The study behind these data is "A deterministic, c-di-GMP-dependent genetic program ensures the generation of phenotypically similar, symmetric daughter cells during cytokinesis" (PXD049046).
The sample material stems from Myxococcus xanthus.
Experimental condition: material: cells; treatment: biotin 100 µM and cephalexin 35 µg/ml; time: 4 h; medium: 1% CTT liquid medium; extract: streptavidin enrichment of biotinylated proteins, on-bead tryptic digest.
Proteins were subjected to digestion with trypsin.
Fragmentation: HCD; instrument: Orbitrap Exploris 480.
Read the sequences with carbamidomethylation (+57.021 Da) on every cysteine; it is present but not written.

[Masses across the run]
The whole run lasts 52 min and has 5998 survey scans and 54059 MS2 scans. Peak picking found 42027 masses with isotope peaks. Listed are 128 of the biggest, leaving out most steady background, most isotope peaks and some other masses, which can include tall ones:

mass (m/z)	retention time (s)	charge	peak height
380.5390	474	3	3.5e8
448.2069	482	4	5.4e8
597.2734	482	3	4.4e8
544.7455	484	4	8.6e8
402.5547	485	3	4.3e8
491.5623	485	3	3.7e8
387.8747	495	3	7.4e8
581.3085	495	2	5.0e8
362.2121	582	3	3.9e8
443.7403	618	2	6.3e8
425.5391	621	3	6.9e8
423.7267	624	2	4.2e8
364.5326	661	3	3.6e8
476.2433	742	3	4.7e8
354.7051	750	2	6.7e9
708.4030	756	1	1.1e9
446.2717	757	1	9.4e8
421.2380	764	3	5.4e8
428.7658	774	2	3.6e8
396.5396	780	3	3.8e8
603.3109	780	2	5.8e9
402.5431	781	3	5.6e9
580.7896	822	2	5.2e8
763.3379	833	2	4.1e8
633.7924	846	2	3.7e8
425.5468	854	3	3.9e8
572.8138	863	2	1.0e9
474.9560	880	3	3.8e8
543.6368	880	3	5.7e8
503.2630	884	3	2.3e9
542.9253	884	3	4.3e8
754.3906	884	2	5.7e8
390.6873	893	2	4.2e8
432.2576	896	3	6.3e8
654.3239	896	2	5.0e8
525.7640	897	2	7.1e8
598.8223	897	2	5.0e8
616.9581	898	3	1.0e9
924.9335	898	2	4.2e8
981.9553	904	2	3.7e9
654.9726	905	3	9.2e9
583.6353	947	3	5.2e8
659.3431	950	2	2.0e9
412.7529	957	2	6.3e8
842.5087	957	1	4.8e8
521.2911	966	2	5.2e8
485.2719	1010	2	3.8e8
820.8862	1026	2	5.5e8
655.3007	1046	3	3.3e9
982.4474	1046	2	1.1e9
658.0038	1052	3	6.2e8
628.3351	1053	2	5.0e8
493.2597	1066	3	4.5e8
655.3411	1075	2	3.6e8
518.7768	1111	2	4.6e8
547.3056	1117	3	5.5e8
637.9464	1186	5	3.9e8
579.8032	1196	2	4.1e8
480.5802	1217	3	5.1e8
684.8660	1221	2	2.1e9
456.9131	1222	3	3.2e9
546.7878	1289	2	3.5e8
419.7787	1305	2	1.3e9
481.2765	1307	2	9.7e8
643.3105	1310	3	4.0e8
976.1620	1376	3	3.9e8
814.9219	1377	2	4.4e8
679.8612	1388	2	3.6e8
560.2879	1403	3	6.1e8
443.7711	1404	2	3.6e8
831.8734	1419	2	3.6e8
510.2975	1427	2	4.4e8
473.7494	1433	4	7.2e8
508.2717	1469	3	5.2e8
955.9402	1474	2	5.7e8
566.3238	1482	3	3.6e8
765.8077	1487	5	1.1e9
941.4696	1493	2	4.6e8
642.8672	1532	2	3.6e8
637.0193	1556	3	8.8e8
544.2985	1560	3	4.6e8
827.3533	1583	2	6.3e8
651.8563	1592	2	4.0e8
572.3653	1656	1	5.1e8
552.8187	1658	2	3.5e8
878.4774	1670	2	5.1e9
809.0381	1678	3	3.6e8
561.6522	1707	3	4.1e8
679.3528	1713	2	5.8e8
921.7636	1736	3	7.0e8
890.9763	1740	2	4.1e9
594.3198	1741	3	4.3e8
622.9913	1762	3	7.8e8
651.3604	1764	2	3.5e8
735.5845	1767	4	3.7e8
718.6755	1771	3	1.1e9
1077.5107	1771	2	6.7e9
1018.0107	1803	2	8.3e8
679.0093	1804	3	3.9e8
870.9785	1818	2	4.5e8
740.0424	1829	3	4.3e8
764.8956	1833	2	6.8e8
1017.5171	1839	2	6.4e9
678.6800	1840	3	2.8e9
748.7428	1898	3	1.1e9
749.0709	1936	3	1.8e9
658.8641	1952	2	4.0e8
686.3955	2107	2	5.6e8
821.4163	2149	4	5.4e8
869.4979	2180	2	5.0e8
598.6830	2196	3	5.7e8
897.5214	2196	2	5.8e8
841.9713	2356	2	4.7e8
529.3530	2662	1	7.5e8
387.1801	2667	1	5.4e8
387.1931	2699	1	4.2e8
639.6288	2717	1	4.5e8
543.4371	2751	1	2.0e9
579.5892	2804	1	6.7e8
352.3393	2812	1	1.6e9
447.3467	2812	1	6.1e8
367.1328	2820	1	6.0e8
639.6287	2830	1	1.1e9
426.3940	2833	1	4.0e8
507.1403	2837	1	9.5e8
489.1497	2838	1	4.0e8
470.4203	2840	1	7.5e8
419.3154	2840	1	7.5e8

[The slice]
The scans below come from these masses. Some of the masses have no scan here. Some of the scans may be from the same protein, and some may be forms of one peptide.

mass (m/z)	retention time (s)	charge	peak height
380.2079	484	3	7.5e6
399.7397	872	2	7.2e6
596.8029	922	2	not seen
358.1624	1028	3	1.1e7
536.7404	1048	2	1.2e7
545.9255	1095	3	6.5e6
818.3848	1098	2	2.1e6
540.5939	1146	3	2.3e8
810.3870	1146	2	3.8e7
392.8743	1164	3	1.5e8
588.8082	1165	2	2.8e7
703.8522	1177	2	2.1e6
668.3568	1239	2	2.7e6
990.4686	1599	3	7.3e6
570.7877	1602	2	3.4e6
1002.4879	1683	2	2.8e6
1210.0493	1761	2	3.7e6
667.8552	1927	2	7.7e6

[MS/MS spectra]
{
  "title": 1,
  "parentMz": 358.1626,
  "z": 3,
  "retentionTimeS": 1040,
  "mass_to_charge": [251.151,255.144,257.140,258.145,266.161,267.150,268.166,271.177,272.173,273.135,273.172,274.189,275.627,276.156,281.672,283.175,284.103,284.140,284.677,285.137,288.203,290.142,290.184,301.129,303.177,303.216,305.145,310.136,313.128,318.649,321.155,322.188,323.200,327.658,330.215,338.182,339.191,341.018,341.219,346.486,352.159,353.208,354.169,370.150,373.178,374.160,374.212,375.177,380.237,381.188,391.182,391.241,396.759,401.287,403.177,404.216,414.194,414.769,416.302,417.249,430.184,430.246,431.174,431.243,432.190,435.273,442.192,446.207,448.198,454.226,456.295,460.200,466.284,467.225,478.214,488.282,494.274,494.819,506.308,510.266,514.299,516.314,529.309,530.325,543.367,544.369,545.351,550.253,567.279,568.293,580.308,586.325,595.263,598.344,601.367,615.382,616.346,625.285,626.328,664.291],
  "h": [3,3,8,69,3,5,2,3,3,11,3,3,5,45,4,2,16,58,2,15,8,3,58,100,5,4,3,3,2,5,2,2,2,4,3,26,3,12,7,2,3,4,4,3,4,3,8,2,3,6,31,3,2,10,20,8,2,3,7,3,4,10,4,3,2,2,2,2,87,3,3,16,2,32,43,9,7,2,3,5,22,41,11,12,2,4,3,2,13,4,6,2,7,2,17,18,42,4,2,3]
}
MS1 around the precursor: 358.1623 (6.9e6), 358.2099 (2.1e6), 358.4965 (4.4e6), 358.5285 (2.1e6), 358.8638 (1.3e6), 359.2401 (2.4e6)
What it could be:
1. YHFFSDEK 0.99
Interpreted peaks: 276.156 [y2 +EK], 391.182 [y3 +D], 478.214 [y4 +S], 625.285 [y5 +F], 301.129 [b2 +YH], 448.198 [b3 +F], 595.263 [b4 +F], 258.145 [y2-H2O], 374.160 [y3-NH3], 460.200 [y4-H2O], 446.207 [y7-H2O++], 430.184 [b3-H2O], 664.291 [b5-H2O], 273.135 [a2], 352.159 [p-H2O+++]
Likely co-fragmented peptide: HKDLLEYR (3+), giving 266.161 [b2], 338.182 [y2], 381.188 [b3], 467.225 [y3], 494.274 [b4], 580.308 [y4]

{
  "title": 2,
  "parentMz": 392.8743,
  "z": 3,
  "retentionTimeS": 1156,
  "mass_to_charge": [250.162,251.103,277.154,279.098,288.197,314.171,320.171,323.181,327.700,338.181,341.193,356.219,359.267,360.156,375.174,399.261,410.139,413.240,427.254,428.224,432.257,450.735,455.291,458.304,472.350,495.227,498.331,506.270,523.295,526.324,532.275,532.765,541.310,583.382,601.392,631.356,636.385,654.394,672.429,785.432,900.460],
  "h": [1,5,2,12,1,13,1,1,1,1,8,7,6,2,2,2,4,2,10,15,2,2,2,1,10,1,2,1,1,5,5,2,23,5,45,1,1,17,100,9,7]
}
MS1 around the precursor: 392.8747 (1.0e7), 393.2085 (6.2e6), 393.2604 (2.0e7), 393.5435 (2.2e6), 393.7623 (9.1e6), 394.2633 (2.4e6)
What it could be:
1. IYDMILSHGK 0.99
Interpreted peaks: 341.193 [y3 +HGK], 428.224 [y4 +S], 541.310 [y5 +L], 654.394 [y6 +I], 327.700 [y6++], 785.432 [y7 +M], 900.460 [y8 +D], 450.735 [y8++], 277.154 [b2 +IY], 323.181 [y3-H2O], 523.295 [y5-H2O], 636.385 [y6-H2O], 320.171 [int(LSH-H2O)], 338.181 [int(LSH)], 360.156 [int(DMI)], 410.139 [int(YDM)]

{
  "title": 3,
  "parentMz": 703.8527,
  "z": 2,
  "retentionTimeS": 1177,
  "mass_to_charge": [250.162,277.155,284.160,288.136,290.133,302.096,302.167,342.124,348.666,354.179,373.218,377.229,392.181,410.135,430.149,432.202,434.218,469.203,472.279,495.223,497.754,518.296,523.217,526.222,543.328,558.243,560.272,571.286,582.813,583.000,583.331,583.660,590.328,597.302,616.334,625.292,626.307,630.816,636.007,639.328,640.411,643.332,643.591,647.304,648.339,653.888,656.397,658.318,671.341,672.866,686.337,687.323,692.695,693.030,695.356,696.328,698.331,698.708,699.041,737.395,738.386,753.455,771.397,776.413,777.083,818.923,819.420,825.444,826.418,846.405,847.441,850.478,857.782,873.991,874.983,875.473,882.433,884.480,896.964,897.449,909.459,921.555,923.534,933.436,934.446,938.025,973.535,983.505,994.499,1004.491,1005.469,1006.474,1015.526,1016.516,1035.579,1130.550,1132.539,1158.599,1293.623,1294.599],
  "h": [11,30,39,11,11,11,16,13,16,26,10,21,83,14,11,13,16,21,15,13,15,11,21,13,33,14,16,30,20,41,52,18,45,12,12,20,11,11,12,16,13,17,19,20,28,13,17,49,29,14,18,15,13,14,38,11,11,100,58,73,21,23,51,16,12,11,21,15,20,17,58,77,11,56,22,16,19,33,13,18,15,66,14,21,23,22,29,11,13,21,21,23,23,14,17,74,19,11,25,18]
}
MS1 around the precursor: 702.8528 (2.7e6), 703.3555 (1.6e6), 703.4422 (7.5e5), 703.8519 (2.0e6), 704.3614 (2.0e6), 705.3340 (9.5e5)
Against scan 2, the neutral mass is about 230.09 Da heavier. The peaks in common include scan 2's b2. Moved by the same mass: that scan's y3 to 571.286 (y5 here), y4 to 658.318 (y6 here), y5 to 771.397 (y7 here), y6 to 884.480 (y8 here), y7 to 1015.526 (y9 here).
What it could be:
1. IYDMILSHGKTE 0.99
Interpreted peaks: 434.218 [y4], 571.286 [y5 +H], 658.318 [y6 +S], 771.397 [y7 +L], 884.480 [y8 +I], 1015.526 [y9 +M], 1130.550 [y10 +D], 1293.623 [y11 +Y], 647.304 [y11++], 277.155 [b2 +IY], 392.181 [b3 +D], 523.217 [b4 +M], 1158.599 [b10], 495.223 [a4]

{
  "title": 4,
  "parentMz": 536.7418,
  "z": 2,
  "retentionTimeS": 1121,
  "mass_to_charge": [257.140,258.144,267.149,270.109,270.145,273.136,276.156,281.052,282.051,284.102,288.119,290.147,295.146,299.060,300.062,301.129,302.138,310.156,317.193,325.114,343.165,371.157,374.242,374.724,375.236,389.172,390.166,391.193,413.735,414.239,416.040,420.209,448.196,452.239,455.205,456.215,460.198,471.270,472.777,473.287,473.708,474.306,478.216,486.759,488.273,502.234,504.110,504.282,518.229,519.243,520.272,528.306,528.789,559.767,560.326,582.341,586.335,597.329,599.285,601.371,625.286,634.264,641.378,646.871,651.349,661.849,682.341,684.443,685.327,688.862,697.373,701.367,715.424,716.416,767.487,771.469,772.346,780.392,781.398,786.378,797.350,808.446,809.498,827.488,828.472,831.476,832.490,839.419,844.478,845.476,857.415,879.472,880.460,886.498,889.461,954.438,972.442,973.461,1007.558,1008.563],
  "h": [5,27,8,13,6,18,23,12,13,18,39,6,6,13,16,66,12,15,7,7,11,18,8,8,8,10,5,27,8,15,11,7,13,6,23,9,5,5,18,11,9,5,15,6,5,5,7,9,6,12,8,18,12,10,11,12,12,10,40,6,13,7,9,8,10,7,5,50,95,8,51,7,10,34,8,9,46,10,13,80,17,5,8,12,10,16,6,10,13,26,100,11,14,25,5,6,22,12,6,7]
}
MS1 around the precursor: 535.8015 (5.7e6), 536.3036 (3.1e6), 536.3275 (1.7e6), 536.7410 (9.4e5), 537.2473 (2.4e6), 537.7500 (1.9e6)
Same neutral mass as scan 1, in a different charge state. The peaks in common include scan 1's b2, b3, y2, y4 and y5.
What it could be:
1. YHFFSDEK 0.99
Interpreted peaks: 276.156 [y2 +EK], 478.216 [y4 +SD], 625.286 [y5 +F], 772.346 [y6 +F], 455.205 [y7++ +H], 301.129 [b2 +YH], 448.196 [b3 +F], 258.144 [y2-H2O], 460.198 [y4-H2O], 390.166 [b6-H2O++], 273.136 [a2], 420.209 [a3]
Likely co-fragmented peptide: TDATFFTDR (2+), giving 288.119 [b3], 290.147 [y2], 391.193 [y3], 685.327 [y5], 786.378 [y6], 857.415 [y7], 972.442 [y8]

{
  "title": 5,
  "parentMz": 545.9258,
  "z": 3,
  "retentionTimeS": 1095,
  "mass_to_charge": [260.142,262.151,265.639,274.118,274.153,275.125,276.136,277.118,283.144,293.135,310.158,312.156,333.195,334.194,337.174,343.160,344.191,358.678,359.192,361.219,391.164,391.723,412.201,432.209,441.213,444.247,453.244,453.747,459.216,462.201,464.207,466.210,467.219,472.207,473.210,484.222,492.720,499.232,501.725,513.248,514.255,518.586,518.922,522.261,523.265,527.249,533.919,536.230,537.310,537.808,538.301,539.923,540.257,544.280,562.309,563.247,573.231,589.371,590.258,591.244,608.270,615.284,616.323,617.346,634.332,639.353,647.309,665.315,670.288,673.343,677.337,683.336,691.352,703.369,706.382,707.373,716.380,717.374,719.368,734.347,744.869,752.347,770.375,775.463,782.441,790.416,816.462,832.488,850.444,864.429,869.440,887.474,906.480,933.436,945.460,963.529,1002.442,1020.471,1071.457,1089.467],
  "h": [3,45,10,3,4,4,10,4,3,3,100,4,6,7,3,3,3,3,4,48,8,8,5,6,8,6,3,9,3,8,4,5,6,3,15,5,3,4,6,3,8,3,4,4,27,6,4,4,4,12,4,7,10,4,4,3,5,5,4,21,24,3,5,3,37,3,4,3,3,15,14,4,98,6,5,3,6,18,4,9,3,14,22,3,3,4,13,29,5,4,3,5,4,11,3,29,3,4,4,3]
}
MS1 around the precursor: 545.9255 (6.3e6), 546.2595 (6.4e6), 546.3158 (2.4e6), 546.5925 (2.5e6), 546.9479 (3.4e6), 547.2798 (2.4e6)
What it could be:
1. M[Oxidation]KDAEK[Biotin]GSWVSR 0.90
Interpreted peaks: 262.151 [y2 +SR], 361.219 [y3 +V], 274.153 [y4++ +W], 634.332 [y5 +S], 691.352 [y6 +G], 523.265 [y7++ +K[Biotin]], 744.869 [y11++], 276.136 [b2 +M[Oxidation]K], 391.164 [b3 +D], 462.201 [b4 +A], 591.244 [b5 +E], 473.210 [b6++ +K[Biotin]], 1002.442 [b7 +G], 501.725 [b7++], 1089.467 [b8 +S], 344.191 [y3-NH3], 265.639 [y4-NH3++], 616.323 [y5-H2O], 673.343 [y6-H2O], 337.174 [y6-H2O++], 514.255 [y7-H2O++], 527.249 [b5-CH4SO], 573.231 [b5-H2O], 464.207 [b6-H2O++], 492.720 [b7-H2O++], 1071.457 [b8-H2O], 536.230 [b8-H2O++], 563.247 [a5], 539.923 [p-H2O+++], 540.257 [p-NH3+++], 274.118 [int(SW)], 412.201 [int(K[Biotin]G)], 466.210 [int(EK[Biotin]-H2O)], 484.222 [int(EK[Biotin])], 499.232 [int(K[Biotin]GS)], 670.288 [int(DAEK[Biotin])]

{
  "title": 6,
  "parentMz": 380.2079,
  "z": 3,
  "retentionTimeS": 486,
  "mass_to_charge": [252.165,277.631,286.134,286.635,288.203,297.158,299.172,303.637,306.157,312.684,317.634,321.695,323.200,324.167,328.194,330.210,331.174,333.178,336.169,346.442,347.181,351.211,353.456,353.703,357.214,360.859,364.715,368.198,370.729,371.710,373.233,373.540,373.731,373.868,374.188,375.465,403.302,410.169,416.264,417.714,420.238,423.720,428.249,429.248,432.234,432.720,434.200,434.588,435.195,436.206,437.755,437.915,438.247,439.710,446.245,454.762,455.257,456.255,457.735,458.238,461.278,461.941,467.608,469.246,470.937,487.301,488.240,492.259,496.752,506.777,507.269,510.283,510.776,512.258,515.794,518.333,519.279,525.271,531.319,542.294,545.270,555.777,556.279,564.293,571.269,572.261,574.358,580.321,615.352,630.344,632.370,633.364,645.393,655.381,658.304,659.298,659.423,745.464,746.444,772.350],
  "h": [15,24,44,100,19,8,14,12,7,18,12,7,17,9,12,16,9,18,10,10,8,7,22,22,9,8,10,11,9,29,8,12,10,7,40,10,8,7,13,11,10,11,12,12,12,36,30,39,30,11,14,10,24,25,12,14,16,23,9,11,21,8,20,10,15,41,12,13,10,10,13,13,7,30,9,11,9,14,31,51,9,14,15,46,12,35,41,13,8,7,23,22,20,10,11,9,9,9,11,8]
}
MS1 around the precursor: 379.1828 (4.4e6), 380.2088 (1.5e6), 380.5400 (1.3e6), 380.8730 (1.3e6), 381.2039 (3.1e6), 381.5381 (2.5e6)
What it could be:
1. TEYIDNKKK 0.90
Interpreted peaks: 403.302 [y3 +KKK], 632.370 [y5 +DN], 745.464 [y6 +I], 373.233 [y6++], 454.762 [y7++ +Y], 519.279 [y8++ +E], 496.752 [b8++], 615.352 [y5-NH3], 364.715 [y6-NH3++], 446.245 [y7-NH3++], 510.283 [y8-H2O++], 510.776 [y8-NH3++], 488.240 [b8-NH3++]

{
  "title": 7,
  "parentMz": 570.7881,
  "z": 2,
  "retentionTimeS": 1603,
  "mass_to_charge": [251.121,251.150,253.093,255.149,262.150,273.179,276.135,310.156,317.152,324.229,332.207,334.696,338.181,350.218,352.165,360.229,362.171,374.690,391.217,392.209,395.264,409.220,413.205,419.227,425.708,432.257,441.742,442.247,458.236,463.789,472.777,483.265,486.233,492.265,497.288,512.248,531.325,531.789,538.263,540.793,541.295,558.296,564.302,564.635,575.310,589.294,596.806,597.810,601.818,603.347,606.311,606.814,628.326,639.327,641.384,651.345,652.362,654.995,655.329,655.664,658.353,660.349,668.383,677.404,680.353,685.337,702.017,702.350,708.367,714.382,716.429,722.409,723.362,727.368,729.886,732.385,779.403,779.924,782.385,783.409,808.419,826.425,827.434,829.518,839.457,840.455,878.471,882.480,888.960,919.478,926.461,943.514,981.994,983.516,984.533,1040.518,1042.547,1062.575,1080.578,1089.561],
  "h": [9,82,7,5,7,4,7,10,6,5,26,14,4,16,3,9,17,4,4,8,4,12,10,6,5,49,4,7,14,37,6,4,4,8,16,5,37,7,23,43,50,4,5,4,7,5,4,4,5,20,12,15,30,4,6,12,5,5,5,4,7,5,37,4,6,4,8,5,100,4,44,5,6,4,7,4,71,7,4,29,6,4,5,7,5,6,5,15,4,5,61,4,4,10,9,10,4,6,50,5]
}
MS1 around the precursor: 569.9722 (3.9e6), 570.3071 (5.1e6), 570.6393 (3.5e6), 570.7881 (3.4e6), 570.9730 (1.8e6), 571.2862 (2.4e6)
What it could be:
1. DVFAGLEAYR 0.99
Interpreted peaks: 338.181 [y2 +YR], 409.220 [y3 +A], 538.263 [y4 +E], 651.345 [y5 +L], 708.367 [y6 +G], 779.403 [y7 +A], 362.171 [b3 +DVF], 276.135 [int(FAG)]
Likely co-fragmented peptide: HLVFMPTVDHVGISR (3+), giving 251.150 [b2], 262.150 [y2], 350.218 [b3], 432.257 [y4], 497.288 [b4], 531.325 [y5], 628.326 [b5], 668.383 [y6], 783.409 [y7], 826.425 [b7], 882.480 [y8], 1040.518 [b9], 1080.578 [y10]

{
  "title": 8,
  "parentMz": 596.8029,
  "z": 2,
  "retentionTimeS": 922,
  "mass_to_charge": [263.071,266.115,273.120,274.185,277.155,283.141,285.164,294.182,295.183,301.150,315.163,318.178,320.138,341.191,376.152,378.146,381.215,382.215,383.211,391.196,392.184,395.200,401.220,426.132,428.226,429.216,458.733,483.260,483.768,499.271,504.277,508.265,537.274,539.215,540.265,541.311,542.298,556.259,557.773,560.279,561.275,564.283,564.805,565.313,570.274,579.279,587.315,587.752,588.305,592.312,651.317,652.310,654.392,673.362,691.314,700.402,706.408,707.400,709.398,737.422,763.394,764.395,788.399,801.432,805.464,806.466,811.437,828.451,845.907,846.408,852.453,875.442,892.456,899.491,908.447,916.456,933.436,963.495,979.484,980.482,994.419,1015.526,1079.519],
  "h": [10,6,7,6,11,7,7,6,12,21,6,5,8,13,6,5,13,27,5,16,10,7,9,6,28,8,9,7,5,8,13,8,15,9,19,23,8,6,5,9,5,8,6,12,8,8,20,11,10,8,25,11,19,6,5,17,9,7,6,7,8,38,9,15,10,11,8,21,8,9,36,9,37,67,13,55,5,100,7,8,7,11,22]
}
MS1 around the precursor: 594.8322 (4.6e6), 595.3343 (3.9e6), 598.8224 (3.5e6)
Relative to scan 2, this peptide measures about 15.99 Da heavier. Shared peaks include scan 2's b2, y3, y4, y5 and y6. Moved by the same mass, divided by the ion's charge: that scan's y7 to 801.432, y8 to 916.456, y8++ to 458.733.
What it could be:
1. IYDM[Oxidation]ILSHGK 0.99
Interpreted peaks: 341.191 [y3 +HGK], 428.226 [y4 +S], 541.311 [y5 +L], 654.392 [y6 +I], 801.432 [y7 +M[Oxidation]], 401.220 [y7++], 916.456 [y8 +D], 458.733 [y8++], 1079.519 [y9 +Y], 540.265 [y9++], 277.155 [b2 +IY], 392.184 [b3 +D], 539.215 [b4 +M[Oxidation]], 652.310 [b5 +I], 1015.526 [y9-CH4SO], 508.265 [y9-CH4SO++], 588.305 [b5-CH4SO], 564.805 [p-CH4SO++], 376.152 [int(DM[Oxidation]I)], 426.132 [int(YDM[Oxidation])]

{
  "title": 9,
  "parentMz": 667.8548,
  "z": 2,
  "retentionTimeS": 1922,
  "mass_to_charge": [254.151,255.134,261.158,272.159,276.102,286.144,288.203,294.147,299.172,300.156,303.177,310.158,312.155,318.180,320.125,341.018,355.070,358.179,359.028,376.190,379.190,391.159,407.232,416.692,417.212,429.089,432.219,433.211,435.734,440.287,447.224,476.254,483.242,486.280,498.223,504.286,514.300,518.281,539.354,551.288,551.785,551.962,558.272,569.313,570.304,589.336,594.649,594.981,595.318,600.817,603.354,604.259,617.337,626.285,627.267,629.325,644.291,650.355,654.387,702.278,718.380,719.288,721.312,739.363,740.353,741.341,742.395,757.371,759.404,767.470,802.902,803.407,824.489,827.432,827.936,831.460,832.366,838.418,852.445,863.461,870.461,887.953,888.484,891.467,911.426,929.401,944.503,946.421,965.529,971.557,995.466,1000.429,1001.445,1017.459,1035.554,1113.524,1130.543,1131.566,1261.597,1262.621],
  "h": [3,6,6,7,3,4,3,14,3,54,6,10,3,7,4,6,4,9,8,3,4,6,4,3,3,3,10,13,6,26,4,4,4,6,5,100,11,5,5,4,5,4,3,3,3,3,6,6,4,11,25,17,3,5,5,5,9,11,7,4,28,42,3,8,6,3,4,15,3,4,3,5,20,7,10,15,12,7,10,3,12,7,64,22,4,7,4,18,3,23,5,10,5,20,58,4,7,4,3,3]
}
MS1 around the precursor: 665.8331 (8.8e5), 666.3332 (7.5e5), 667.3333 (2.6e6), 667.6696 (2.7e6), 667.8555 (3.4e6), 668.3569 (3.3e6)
What it could be:
1. DAIFGLDVPLM[Oxidation]K 0.99
Interpreted peaks: 294.147 [y2 +M[Oxidation]K], 407.232 [y3 +L], 504.286 [y4 +P], 603.354 [y5 +V], 718.380 [y6 +D], 831.460 [y7 +L], 888.484 [y8 +G], 1035.554 [y9 +F], 518.281 [y9++], 300.156 [b3 +DAI], 447.224 [b4 +F], 440.287 [y4-CH4SO], 539.354 [y5-CH4SO], 767.470 [y7-CH4SO], 824.489 [y8-CH4SO], 971.557 [y9-CH4SO], 486.280 [y9-CH4SO++], 272.159 [a3], 312.155 [int(DVP)], 318.180 [int(IFG)], 358.179 [int(PLM[Oxidation])], 433.211 [int(FGLD)]

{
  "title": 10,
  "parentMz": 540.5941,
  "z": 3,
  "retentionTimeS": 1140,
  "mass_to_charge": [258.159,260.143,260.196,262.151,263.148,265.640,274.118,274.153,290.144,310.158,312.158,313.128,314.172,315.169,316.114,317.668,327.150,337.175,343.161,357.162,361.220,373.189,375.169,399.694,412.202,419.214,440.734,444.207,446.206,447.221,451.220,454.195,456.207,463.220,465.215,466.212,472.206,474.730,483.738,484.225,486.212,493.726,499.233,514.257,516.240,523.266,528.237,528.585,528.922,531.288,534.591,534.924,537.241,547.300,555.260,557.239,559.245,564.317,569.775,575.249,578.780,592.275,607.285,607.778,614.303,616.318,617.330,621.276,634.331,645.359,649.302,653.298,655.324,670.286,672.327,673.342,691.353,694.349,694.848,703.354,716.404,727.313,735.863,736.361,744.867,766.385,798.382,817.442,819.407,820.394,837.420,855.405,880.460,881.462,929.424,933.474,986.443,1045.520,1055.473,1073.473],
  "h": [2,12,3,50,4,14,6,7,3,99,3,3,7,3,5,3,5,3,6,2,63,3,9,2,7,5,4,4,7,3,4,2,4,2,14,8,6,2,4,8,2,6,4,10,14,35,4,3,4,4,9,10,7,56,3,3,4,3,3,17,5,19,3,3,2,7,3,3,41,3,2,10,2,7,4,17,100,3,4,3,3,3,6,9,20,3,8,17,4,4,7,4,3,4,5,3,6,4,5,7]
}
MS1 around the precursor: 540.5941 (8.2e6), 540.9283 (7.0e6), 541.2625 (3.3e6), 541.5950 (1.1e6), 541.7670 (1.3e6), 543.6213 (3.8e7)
Against scan 5, this peptide measures about 16.00 Da lighter. Shared peaks include that scan's y2, y3, y4++, y5, y6, y7++ and y11++. Moved by the same mass, divided by the ion's charge: scan 5's b2 to 260.143, b3 to 375.169, b4 to 446.206, b5 to 575.249, b6++ to 465.215.
What it could be:
1. MKDAEK[Biotin]GSWVSR 0.90
Interpreted peaks: 262.151 [y2 +SR], 361.220 [y3 +V], 547.300 [y4 +W], 274.153 [y4++], 634.331 [y5 +S], 317.668 [y5++], 691.353 [y6 +G], 1045.520 [y7 +K[Biotin]], 523.266 [y7++], 744.867 [y11++], 260.143 [b2 +MK], 375.169 [b3 +D], 446.206 [b4 +A], 575.249 [b5 +E], 929.424 [b6 +K[Biotin]], 465.215 [b6++], 986.443 [b7 +G], 493.726 [b7++], 1073.473 [b8 +S], 537.241 [b8++], 265.640 [y4-NH3++], 616.318 [y5-H2O], 673.342 [y6-H2O], 337.175 [y6-H2O++], 514.257 [y7-H2O++], 578.780 [y8-H2O++], 614.303 [y9-H2O++], 735.863 [y11-H2O++], 357.162 [b3-H2O], 557.239 [b5-H2O], 456.207 [b6-H2O++], 1055.473 [b8-H2O], 528.237 [b8-H2O++], 621.276 [b9-H2O++], 534.591 [p-H2O+++], 274.118 [int(SW)], 316.114 [int(DAE)], 373.189 [int(SWV)], 412.202 [int(K[Biotin]G)], 444.207 [int(KDAE)], 466.212 [int(EK[Biotin]-H2O)], 484.225 [int(EK[Biotin])], 499.233 [int(K[Biotin]GS)], 555.260 [int(AEK[Biotin])], 670.286 [int(DAEK[Biotin])], 534.924 [p-H2O+++ isotope], 736.361 [y11-H2O++ isotope]

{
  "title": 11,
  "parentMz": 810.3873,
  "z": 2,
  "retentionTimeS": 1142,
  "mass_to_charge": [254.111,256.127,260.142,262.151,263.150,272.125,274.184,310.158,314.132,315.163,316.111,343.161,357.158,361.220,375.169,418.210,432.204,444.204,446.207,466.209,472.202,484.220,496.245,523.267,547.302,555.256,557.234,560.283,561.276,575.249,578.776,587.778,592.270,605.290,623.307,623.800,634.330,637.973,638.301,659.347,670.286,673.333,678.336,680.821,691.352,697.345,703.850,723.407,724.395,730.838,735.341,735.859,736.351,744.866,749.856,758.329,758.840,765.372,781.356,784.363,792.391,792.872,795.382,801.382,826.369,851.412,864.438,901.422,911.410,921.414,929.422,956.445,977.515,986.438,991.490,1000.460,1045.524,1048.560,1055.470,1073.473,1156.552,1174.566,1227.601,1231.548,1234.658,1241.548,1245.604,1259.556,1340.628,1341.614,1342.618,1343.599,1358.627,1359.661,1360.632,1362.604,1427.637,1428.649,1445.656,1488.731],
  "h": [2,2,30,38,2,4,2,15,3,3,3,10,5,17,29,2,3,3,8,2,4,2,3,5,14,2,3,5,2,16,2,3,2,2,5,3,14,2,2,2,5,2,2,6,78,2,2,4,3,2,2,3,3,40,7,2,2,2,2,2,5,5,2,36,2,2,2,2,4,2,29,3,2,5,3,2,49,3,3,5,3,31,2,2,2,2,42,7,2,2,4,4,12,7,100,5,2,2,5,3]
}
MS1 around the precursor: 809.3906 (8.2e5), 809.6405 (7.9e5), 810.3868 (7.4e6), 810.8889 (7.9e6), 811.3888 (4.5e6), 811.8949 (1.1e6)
The same neutral mass as scan 10, at another charge and at about the same time. The peaks in common include that scan's y2, y3, y4, y5, y6, y7, y7++ and y11++.
What it could be:
1. MKDAEK[Biotin]GSWVSR 0.90
Interpreted peaks: 262.151 [y2 +SR], 361.220 [y3 +V], 547.302 [y4 +W], 634.330 [y5 +S], 691.352 [y6 +G], 1045.524 [y7 +K[Biotin]], 523.267 [y7++], 1174.566 [y8 +E], 1245.604 [y9 +A], 623.307 [y9++], 1360.632 [y10 +D], 680.821 [y10++], 1488.731 [y11 +K], 744.866 [y11++], 260.142 [b2 +MK], 375.169 [b3 +D], 446.207 [b4 +A], 575.249 [b5 +E], 929.422 [b6 +K[Biotin]], 986.438 [b7 +G], 1073.473 [b8 +S], 1259.556 [b9 +W], 1358.627 [b10 +V], 1445.656 [b11 +S], 1156.552 [y8-H2O], 578.776 [y8-H2O++], 1227.601 [y9-H2O], 1342.618 [y10-H2O], 1343.599 [y10-NH3], 735.859 [y11-H2O++], 736.351 [y11-NH3++], 357.158 [b3-H2O], 557.234 [b5-H2O], 911.410 [b6-H2O], 1055.470 [b8-H2O], 1241.548 [b9-H2O], 1427.637 [b11-H2O], 418.210 [a4], 901.422 [a6], 801.382 [p-H2O++], 316.111 [int(DAE)], 466.209 [int(EK[Biotin]-H2O)], 484.220 [int(EK[Biotin])], 555.256 [int(AEK[Biotin])], 670.286 [int(DAEK[Biotin])], 1428.649 [b11-H2O isotope]

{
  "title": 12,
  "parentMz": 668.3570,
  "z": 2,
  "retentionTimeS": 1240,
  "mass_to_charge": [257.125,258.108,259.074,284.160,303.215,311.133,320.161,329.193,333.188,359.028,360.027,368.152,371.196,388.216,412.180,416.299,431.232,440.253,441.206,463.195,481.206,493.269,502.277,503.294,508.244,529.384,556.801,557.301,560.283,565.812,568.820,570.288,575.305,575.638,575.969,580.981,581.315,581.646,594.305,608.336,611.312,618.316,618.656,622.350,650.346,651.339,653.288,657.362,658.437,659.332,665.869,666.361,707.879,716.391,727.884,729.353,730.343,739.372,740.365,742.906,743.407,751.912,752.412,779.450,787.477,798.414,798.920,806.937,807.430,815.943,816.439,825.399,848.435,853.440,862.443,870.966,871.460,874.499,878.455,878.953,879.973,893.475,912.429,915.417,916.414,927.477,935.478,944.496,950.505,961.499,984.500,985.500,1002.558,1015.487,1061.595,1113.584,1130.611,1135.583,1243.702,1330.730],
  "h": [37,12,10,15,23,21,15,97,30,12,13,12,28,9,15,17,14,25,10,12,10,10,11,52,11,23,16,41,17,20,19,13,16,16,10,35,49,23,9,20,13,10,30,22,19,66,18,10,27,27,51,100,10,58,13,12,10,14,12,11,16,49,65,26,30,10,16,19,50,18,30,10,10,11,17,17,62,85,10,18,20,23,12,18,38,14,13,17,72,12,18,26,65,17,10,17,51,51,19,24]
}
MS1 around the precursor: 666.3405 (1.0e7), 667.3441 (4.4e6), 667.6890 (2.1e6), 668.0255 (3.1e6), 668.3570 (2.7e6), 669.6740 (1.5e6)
What it could be:
1. SLGQGNLYGLSAR 0.99
Interpreted peaks: 333.188 [y3 +SAR], 503.294 [y5 +GL], 666.361 [y6 +Y], 779.450 [y7 +L], 893.475 [y8 +N], 950.505 [y9 +G], 1135.583 [y11 +GQ], 985.500 [b10-H2O]

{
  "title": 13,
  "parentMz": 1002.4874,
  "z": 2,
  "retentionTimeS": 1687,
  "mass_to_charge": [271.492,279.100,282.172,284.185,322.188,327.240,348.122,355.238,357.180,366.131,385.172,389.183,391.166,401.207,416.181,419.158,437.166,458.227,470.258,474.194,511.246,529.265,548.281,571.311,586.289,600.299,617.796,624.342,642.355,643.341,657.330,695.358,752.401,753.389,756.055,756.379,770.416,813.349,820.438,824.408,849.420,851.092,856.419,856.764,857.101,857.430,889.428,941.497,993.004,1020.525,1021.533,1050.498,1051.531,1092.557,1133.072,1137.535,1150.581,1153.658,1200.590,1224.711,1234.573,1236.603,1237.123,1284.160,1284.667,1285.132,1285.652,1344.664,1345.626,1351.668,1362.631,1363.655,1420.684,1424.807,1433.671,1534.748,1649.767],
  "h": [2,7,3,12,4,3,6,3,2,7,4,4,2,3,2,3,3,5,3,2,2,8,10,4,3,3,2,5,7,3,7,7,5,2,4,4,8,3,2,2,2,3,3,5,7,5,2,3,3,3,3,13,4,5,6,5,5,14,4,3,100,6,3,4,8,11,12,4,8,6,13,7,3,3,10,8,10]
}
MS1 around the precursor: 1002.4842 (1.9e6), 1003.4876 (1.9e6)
What it could be:
1. GIAIDTAQPSPEEFPEFR 0.99
Interpreted peaks: 322.188 [y2 +FR], 548.281 [y4 +PE], 695.358 [y5 +F], 824.408 [y6 +E], 1050.498 [y8 +PE], 1137.535 [y9 +S], 1234.573 [y10 +P], 617.796 [y10++], 1362.631 [y11 +Q], 1433.671 [y12 +A], 1534.748 [y13 +T], 1649.767 [y14 +D], 355.238 [b4], 470.258 [b5 +D], 571.311 [b6 +T], 642.355 [b7 +A], 770.416 [b8 +Q], 1051.531 [b11 +PSP], 1345.626 [y11-NH3], 624.342 [b7-H2O], 752.401 [b8-H2O], 753.389 [b8-NH3], 327.240 [a4], 401.207 [int(AIDT)], 416.181 [int(DTAQ)]

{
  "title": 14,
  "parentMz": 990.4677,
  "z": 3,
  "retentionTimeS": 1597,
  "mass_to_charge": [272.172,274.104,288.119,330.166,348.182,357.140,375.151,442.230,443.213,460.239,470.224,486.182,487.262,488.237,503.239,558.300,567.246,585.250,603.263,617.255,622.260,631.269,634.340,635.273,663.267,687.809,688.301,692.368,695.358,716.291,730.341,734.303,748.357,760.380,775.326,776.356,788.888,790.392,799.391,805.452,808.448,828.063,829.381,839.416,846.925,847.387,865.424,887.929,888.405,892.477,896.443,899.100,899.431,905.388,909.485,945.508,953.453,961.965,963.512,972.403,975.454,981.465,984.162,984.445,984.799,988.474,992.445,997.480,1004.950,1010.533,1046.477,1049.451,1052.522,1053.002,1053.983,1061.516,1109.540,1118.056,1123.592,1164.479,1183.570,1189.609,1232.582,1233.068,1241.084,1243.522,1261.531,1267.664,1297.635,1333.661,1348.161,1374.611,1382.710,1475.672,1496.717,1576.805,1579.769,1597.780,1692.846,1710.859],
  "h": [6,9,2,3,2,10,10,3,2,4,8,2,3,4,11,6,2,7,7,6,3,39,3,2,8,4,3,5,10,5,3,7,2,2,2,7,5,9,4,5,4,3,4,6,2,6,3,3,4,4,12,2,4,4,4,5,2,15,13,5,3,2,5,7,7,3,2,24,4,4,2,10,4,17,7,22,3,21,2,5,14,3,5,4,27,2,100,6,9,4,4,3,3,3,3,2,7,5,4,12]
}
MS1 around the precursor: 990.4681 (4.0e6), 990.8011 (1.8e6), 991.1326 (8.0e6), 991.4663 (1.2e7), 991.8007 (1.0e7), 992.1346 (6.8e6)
What it could be:
1. SGETLDMLQAMNTGHDGSLTTLHANTPR isolated at M+1 0.90
Interpreted peaks: 272.172 [y2 +PR], 487.262 [y4 +NT], 558.300 [y5 +A], 695.358 [y6 +H], 348.182 [y6++], 808.448 [y7 +L], 909.485 [y8 +T], 1010.533 [y9 +T], 1267.664 [y12 +GSL], 634.340 [y12++], 1382.710 [y13 +D], 760.380 [y14++ +H], 1576.805 [y15 +G], 788.888 [y15++], 839.416 [y16++ +T], 896.443 [y17++ +N], 961.965 [y18++ +M], 997.480 [y19++ +A], 1061.516 [y20++ +Q], 1118.056 [y21++ +L], 1183.570 [y22++ +M], 1241.084 [y23++ +D], 1297.635 [y24++ +L], 1348.161 [y25++ +T], 899.100 [y25+++], 274.104 [b3 +SGE], 375.151 [b4 +T], 488.237 [b5 +L], 603.263 [b6 +D], 734.303 [b7 +M], 847.387 [b8 +L], 975.454 [b9 +Q], 1046.477 [b10 +A], 892.477 [y8-NH3], 887.929 [y17-NH3++], 953.453 [y18-NH3++], 988.474 [y19-H2O++], 1052.522 [y20-H2O++], 1053.002 [y20-NH3++], 1109.540 [y21-NH3++], 357.140 [b4-H2O], 470.224 [b5-H2O], 585.250 [b6-H2O], 716.291 [b7-H2O], 829.381 [b8-H2O], 1374.611 [b13-H2O], 1232.582 [b24-H2O++], 1233.068 [b24-NH3++], 460.239 [a5], 984.445 [p-NH3+++], 288.119 [int(GET)], 330.166 [int(TLD)], 899.431 [y25+++ isotope]
Likely co-fragmented peptide: SKIYAELSAPESGYTIPDGSELCPACR (3+), giving 503.239 [y4], 663.267 [y5], 776.356 [y6], 963.512 [b9], 1049.451 [y9], 1164.479 [y10], 1189.609 [b11], 1261.531 [y11], 1333.661 [b13], 1597.780 [b15], 1710.859 [b16]

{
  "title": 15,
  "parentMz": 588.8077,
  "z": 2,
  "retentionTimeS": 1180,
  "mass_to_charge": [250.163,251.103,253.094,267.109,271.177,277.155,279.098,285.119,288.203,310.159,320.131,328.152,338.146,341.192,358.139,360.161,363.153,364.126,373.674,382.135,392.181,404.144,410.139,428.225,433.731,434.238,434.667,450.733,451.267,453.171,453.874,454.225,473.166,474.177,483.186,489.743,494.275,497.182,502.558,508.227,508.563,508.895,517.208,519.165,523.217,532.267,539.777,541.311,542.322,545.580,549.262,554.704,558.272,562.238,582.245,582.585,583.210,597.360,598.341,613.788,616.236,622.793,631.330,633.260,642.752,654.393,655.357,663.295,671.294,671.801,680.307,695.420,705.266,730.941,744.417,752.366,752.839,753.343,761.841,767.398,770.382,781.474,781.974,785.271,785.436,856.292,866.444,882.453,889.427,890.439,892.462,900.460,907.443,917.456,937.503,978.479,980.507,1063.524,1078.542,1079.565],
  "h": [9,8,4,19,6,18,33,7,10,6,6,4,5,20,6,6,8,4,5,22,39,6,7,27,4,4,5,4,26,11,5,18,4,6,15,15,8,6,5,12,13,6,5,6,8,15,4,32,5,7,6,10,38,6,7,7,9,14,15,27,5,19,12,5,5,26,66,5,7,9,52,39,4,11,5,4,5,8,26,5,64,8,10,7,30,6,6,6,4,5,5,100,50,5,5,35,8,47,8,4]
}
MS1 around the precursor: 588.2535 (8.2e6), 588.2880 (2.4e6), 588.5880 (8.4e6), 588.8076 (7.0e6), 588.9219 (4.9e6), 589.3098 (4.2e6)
Same neutral mass as scan 2, at another charge and at about the same time. Recurring here: scan 2's b2, y3, y4, y5, y6, y7, y8 and y8++.
What it could be:
1. IYDMILSHGK 0.99
Interpreted peaks: 341.192 [y3 +HGK], 428.225 [y4 +S], 541.311 [y5 +L], 654.393 [y6 +I], 785.436 [y7 +M], 900.460 [y8 +D], 450.733 [y8++], 1063.524 [y9 +Y], 532.267 [y9++], 277.155 [b2 +IY], 392.181 [b3 +D], 523.217 [b4 +M], 882.453 [y8-H2O], 360.161 [int(DMI)], 410.139 [int(YDM)], 451.267 [int(ILSH)]

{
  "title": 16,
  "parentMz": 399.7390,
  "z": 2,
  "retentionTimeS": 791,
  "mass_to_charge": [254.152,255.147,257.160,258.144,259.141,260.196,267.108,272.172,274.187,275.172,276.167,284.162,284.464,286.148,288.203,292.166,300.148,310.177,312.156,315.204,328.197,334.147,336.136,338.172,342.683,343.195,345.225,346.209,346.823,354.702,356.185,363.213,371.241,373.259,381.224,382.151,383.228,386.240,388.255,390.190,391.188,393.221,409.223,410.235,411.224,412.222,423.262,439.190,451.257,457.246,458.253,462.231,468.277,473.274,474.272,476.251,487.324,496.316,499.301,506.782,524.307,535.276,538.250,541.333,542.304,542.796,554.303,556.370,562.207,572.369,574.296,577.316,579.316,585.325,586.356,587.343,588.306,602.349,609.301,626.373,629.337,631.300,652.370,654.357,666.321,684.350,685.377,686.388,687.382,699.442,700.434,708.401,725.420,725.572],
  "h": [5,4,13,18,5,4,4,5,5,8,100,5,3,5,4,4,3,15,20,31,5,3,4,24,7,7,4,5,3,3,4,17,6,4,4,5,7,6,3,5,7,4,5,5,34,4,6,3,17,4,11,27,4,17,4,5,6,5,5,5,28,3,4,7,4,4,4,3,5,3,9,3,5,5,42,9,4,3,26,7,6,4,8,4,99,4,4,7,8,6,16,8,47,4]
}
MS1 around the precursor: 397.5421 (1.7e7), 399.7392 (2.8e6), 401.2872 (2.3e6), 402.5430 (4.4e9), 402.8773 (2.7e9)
What it could be: unidentified

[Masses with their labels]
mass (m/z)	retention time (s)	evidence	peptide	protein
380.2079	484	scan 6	TEYIDNKKK	prkA
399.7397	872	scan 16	unassigned	-
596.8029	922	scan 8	IYDM[Oxidation]ILSHGK	prkA
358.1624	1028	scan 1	YHFFSDEK	prkA
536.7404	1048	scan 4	YHFFSDEK	prkA
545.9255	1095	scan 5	M[Oxidation]KDAEK[Biotin]GSWVSR	prkA
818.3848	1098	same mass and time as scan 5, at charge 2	M[Oxidation]KDAEK[Biotin]GSWVSR	prkA
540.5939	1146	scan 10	MKDAEK[Biotin]GSWVSR	prkA
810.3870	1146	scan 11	MKDAEK[Biotin]GSWVSR	prkA
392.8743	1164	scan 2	IYDMILSHGK	prkA
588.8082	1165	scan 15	IYDMILSHGK	prkA
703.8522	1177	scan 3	IYDMILSHGKTE	prkA
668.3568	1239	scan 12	SLGQGNLYGLSAR	mdoG
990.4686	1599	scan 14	SGETLDMLQAMNTGHDGSLTTLHANTPR isolated at M+1	Pilus assembly protein TadA (A0AAE6FZH6)
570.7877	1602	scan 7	DVFAGLEAYR	Alcohol dehydrogenase (A0AAE6G3W1)
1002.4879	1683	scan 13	GIAIDTAQPSPEEFPEFR	mdoG
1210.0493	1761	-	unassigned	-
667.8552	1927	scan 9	DAIFGLDVPLM[Oxidation]K	prkA

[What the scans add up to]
- Scans 1, 2, 3, 4, 5, 6, 8, 9, 10, 11 and 15: 6 peptides of PrkA protein (prkA, Q1D060). These scans cover residues 1-12, 52-70, 74-81 and 86-97 of its 687 residues.
- Scans 12 and 13: 2 peptides of Periplasmic glucans biosynthesis protein MdoG (mdoG, Q1D9R8). These scans cover residues 184-214 of its 529 residues.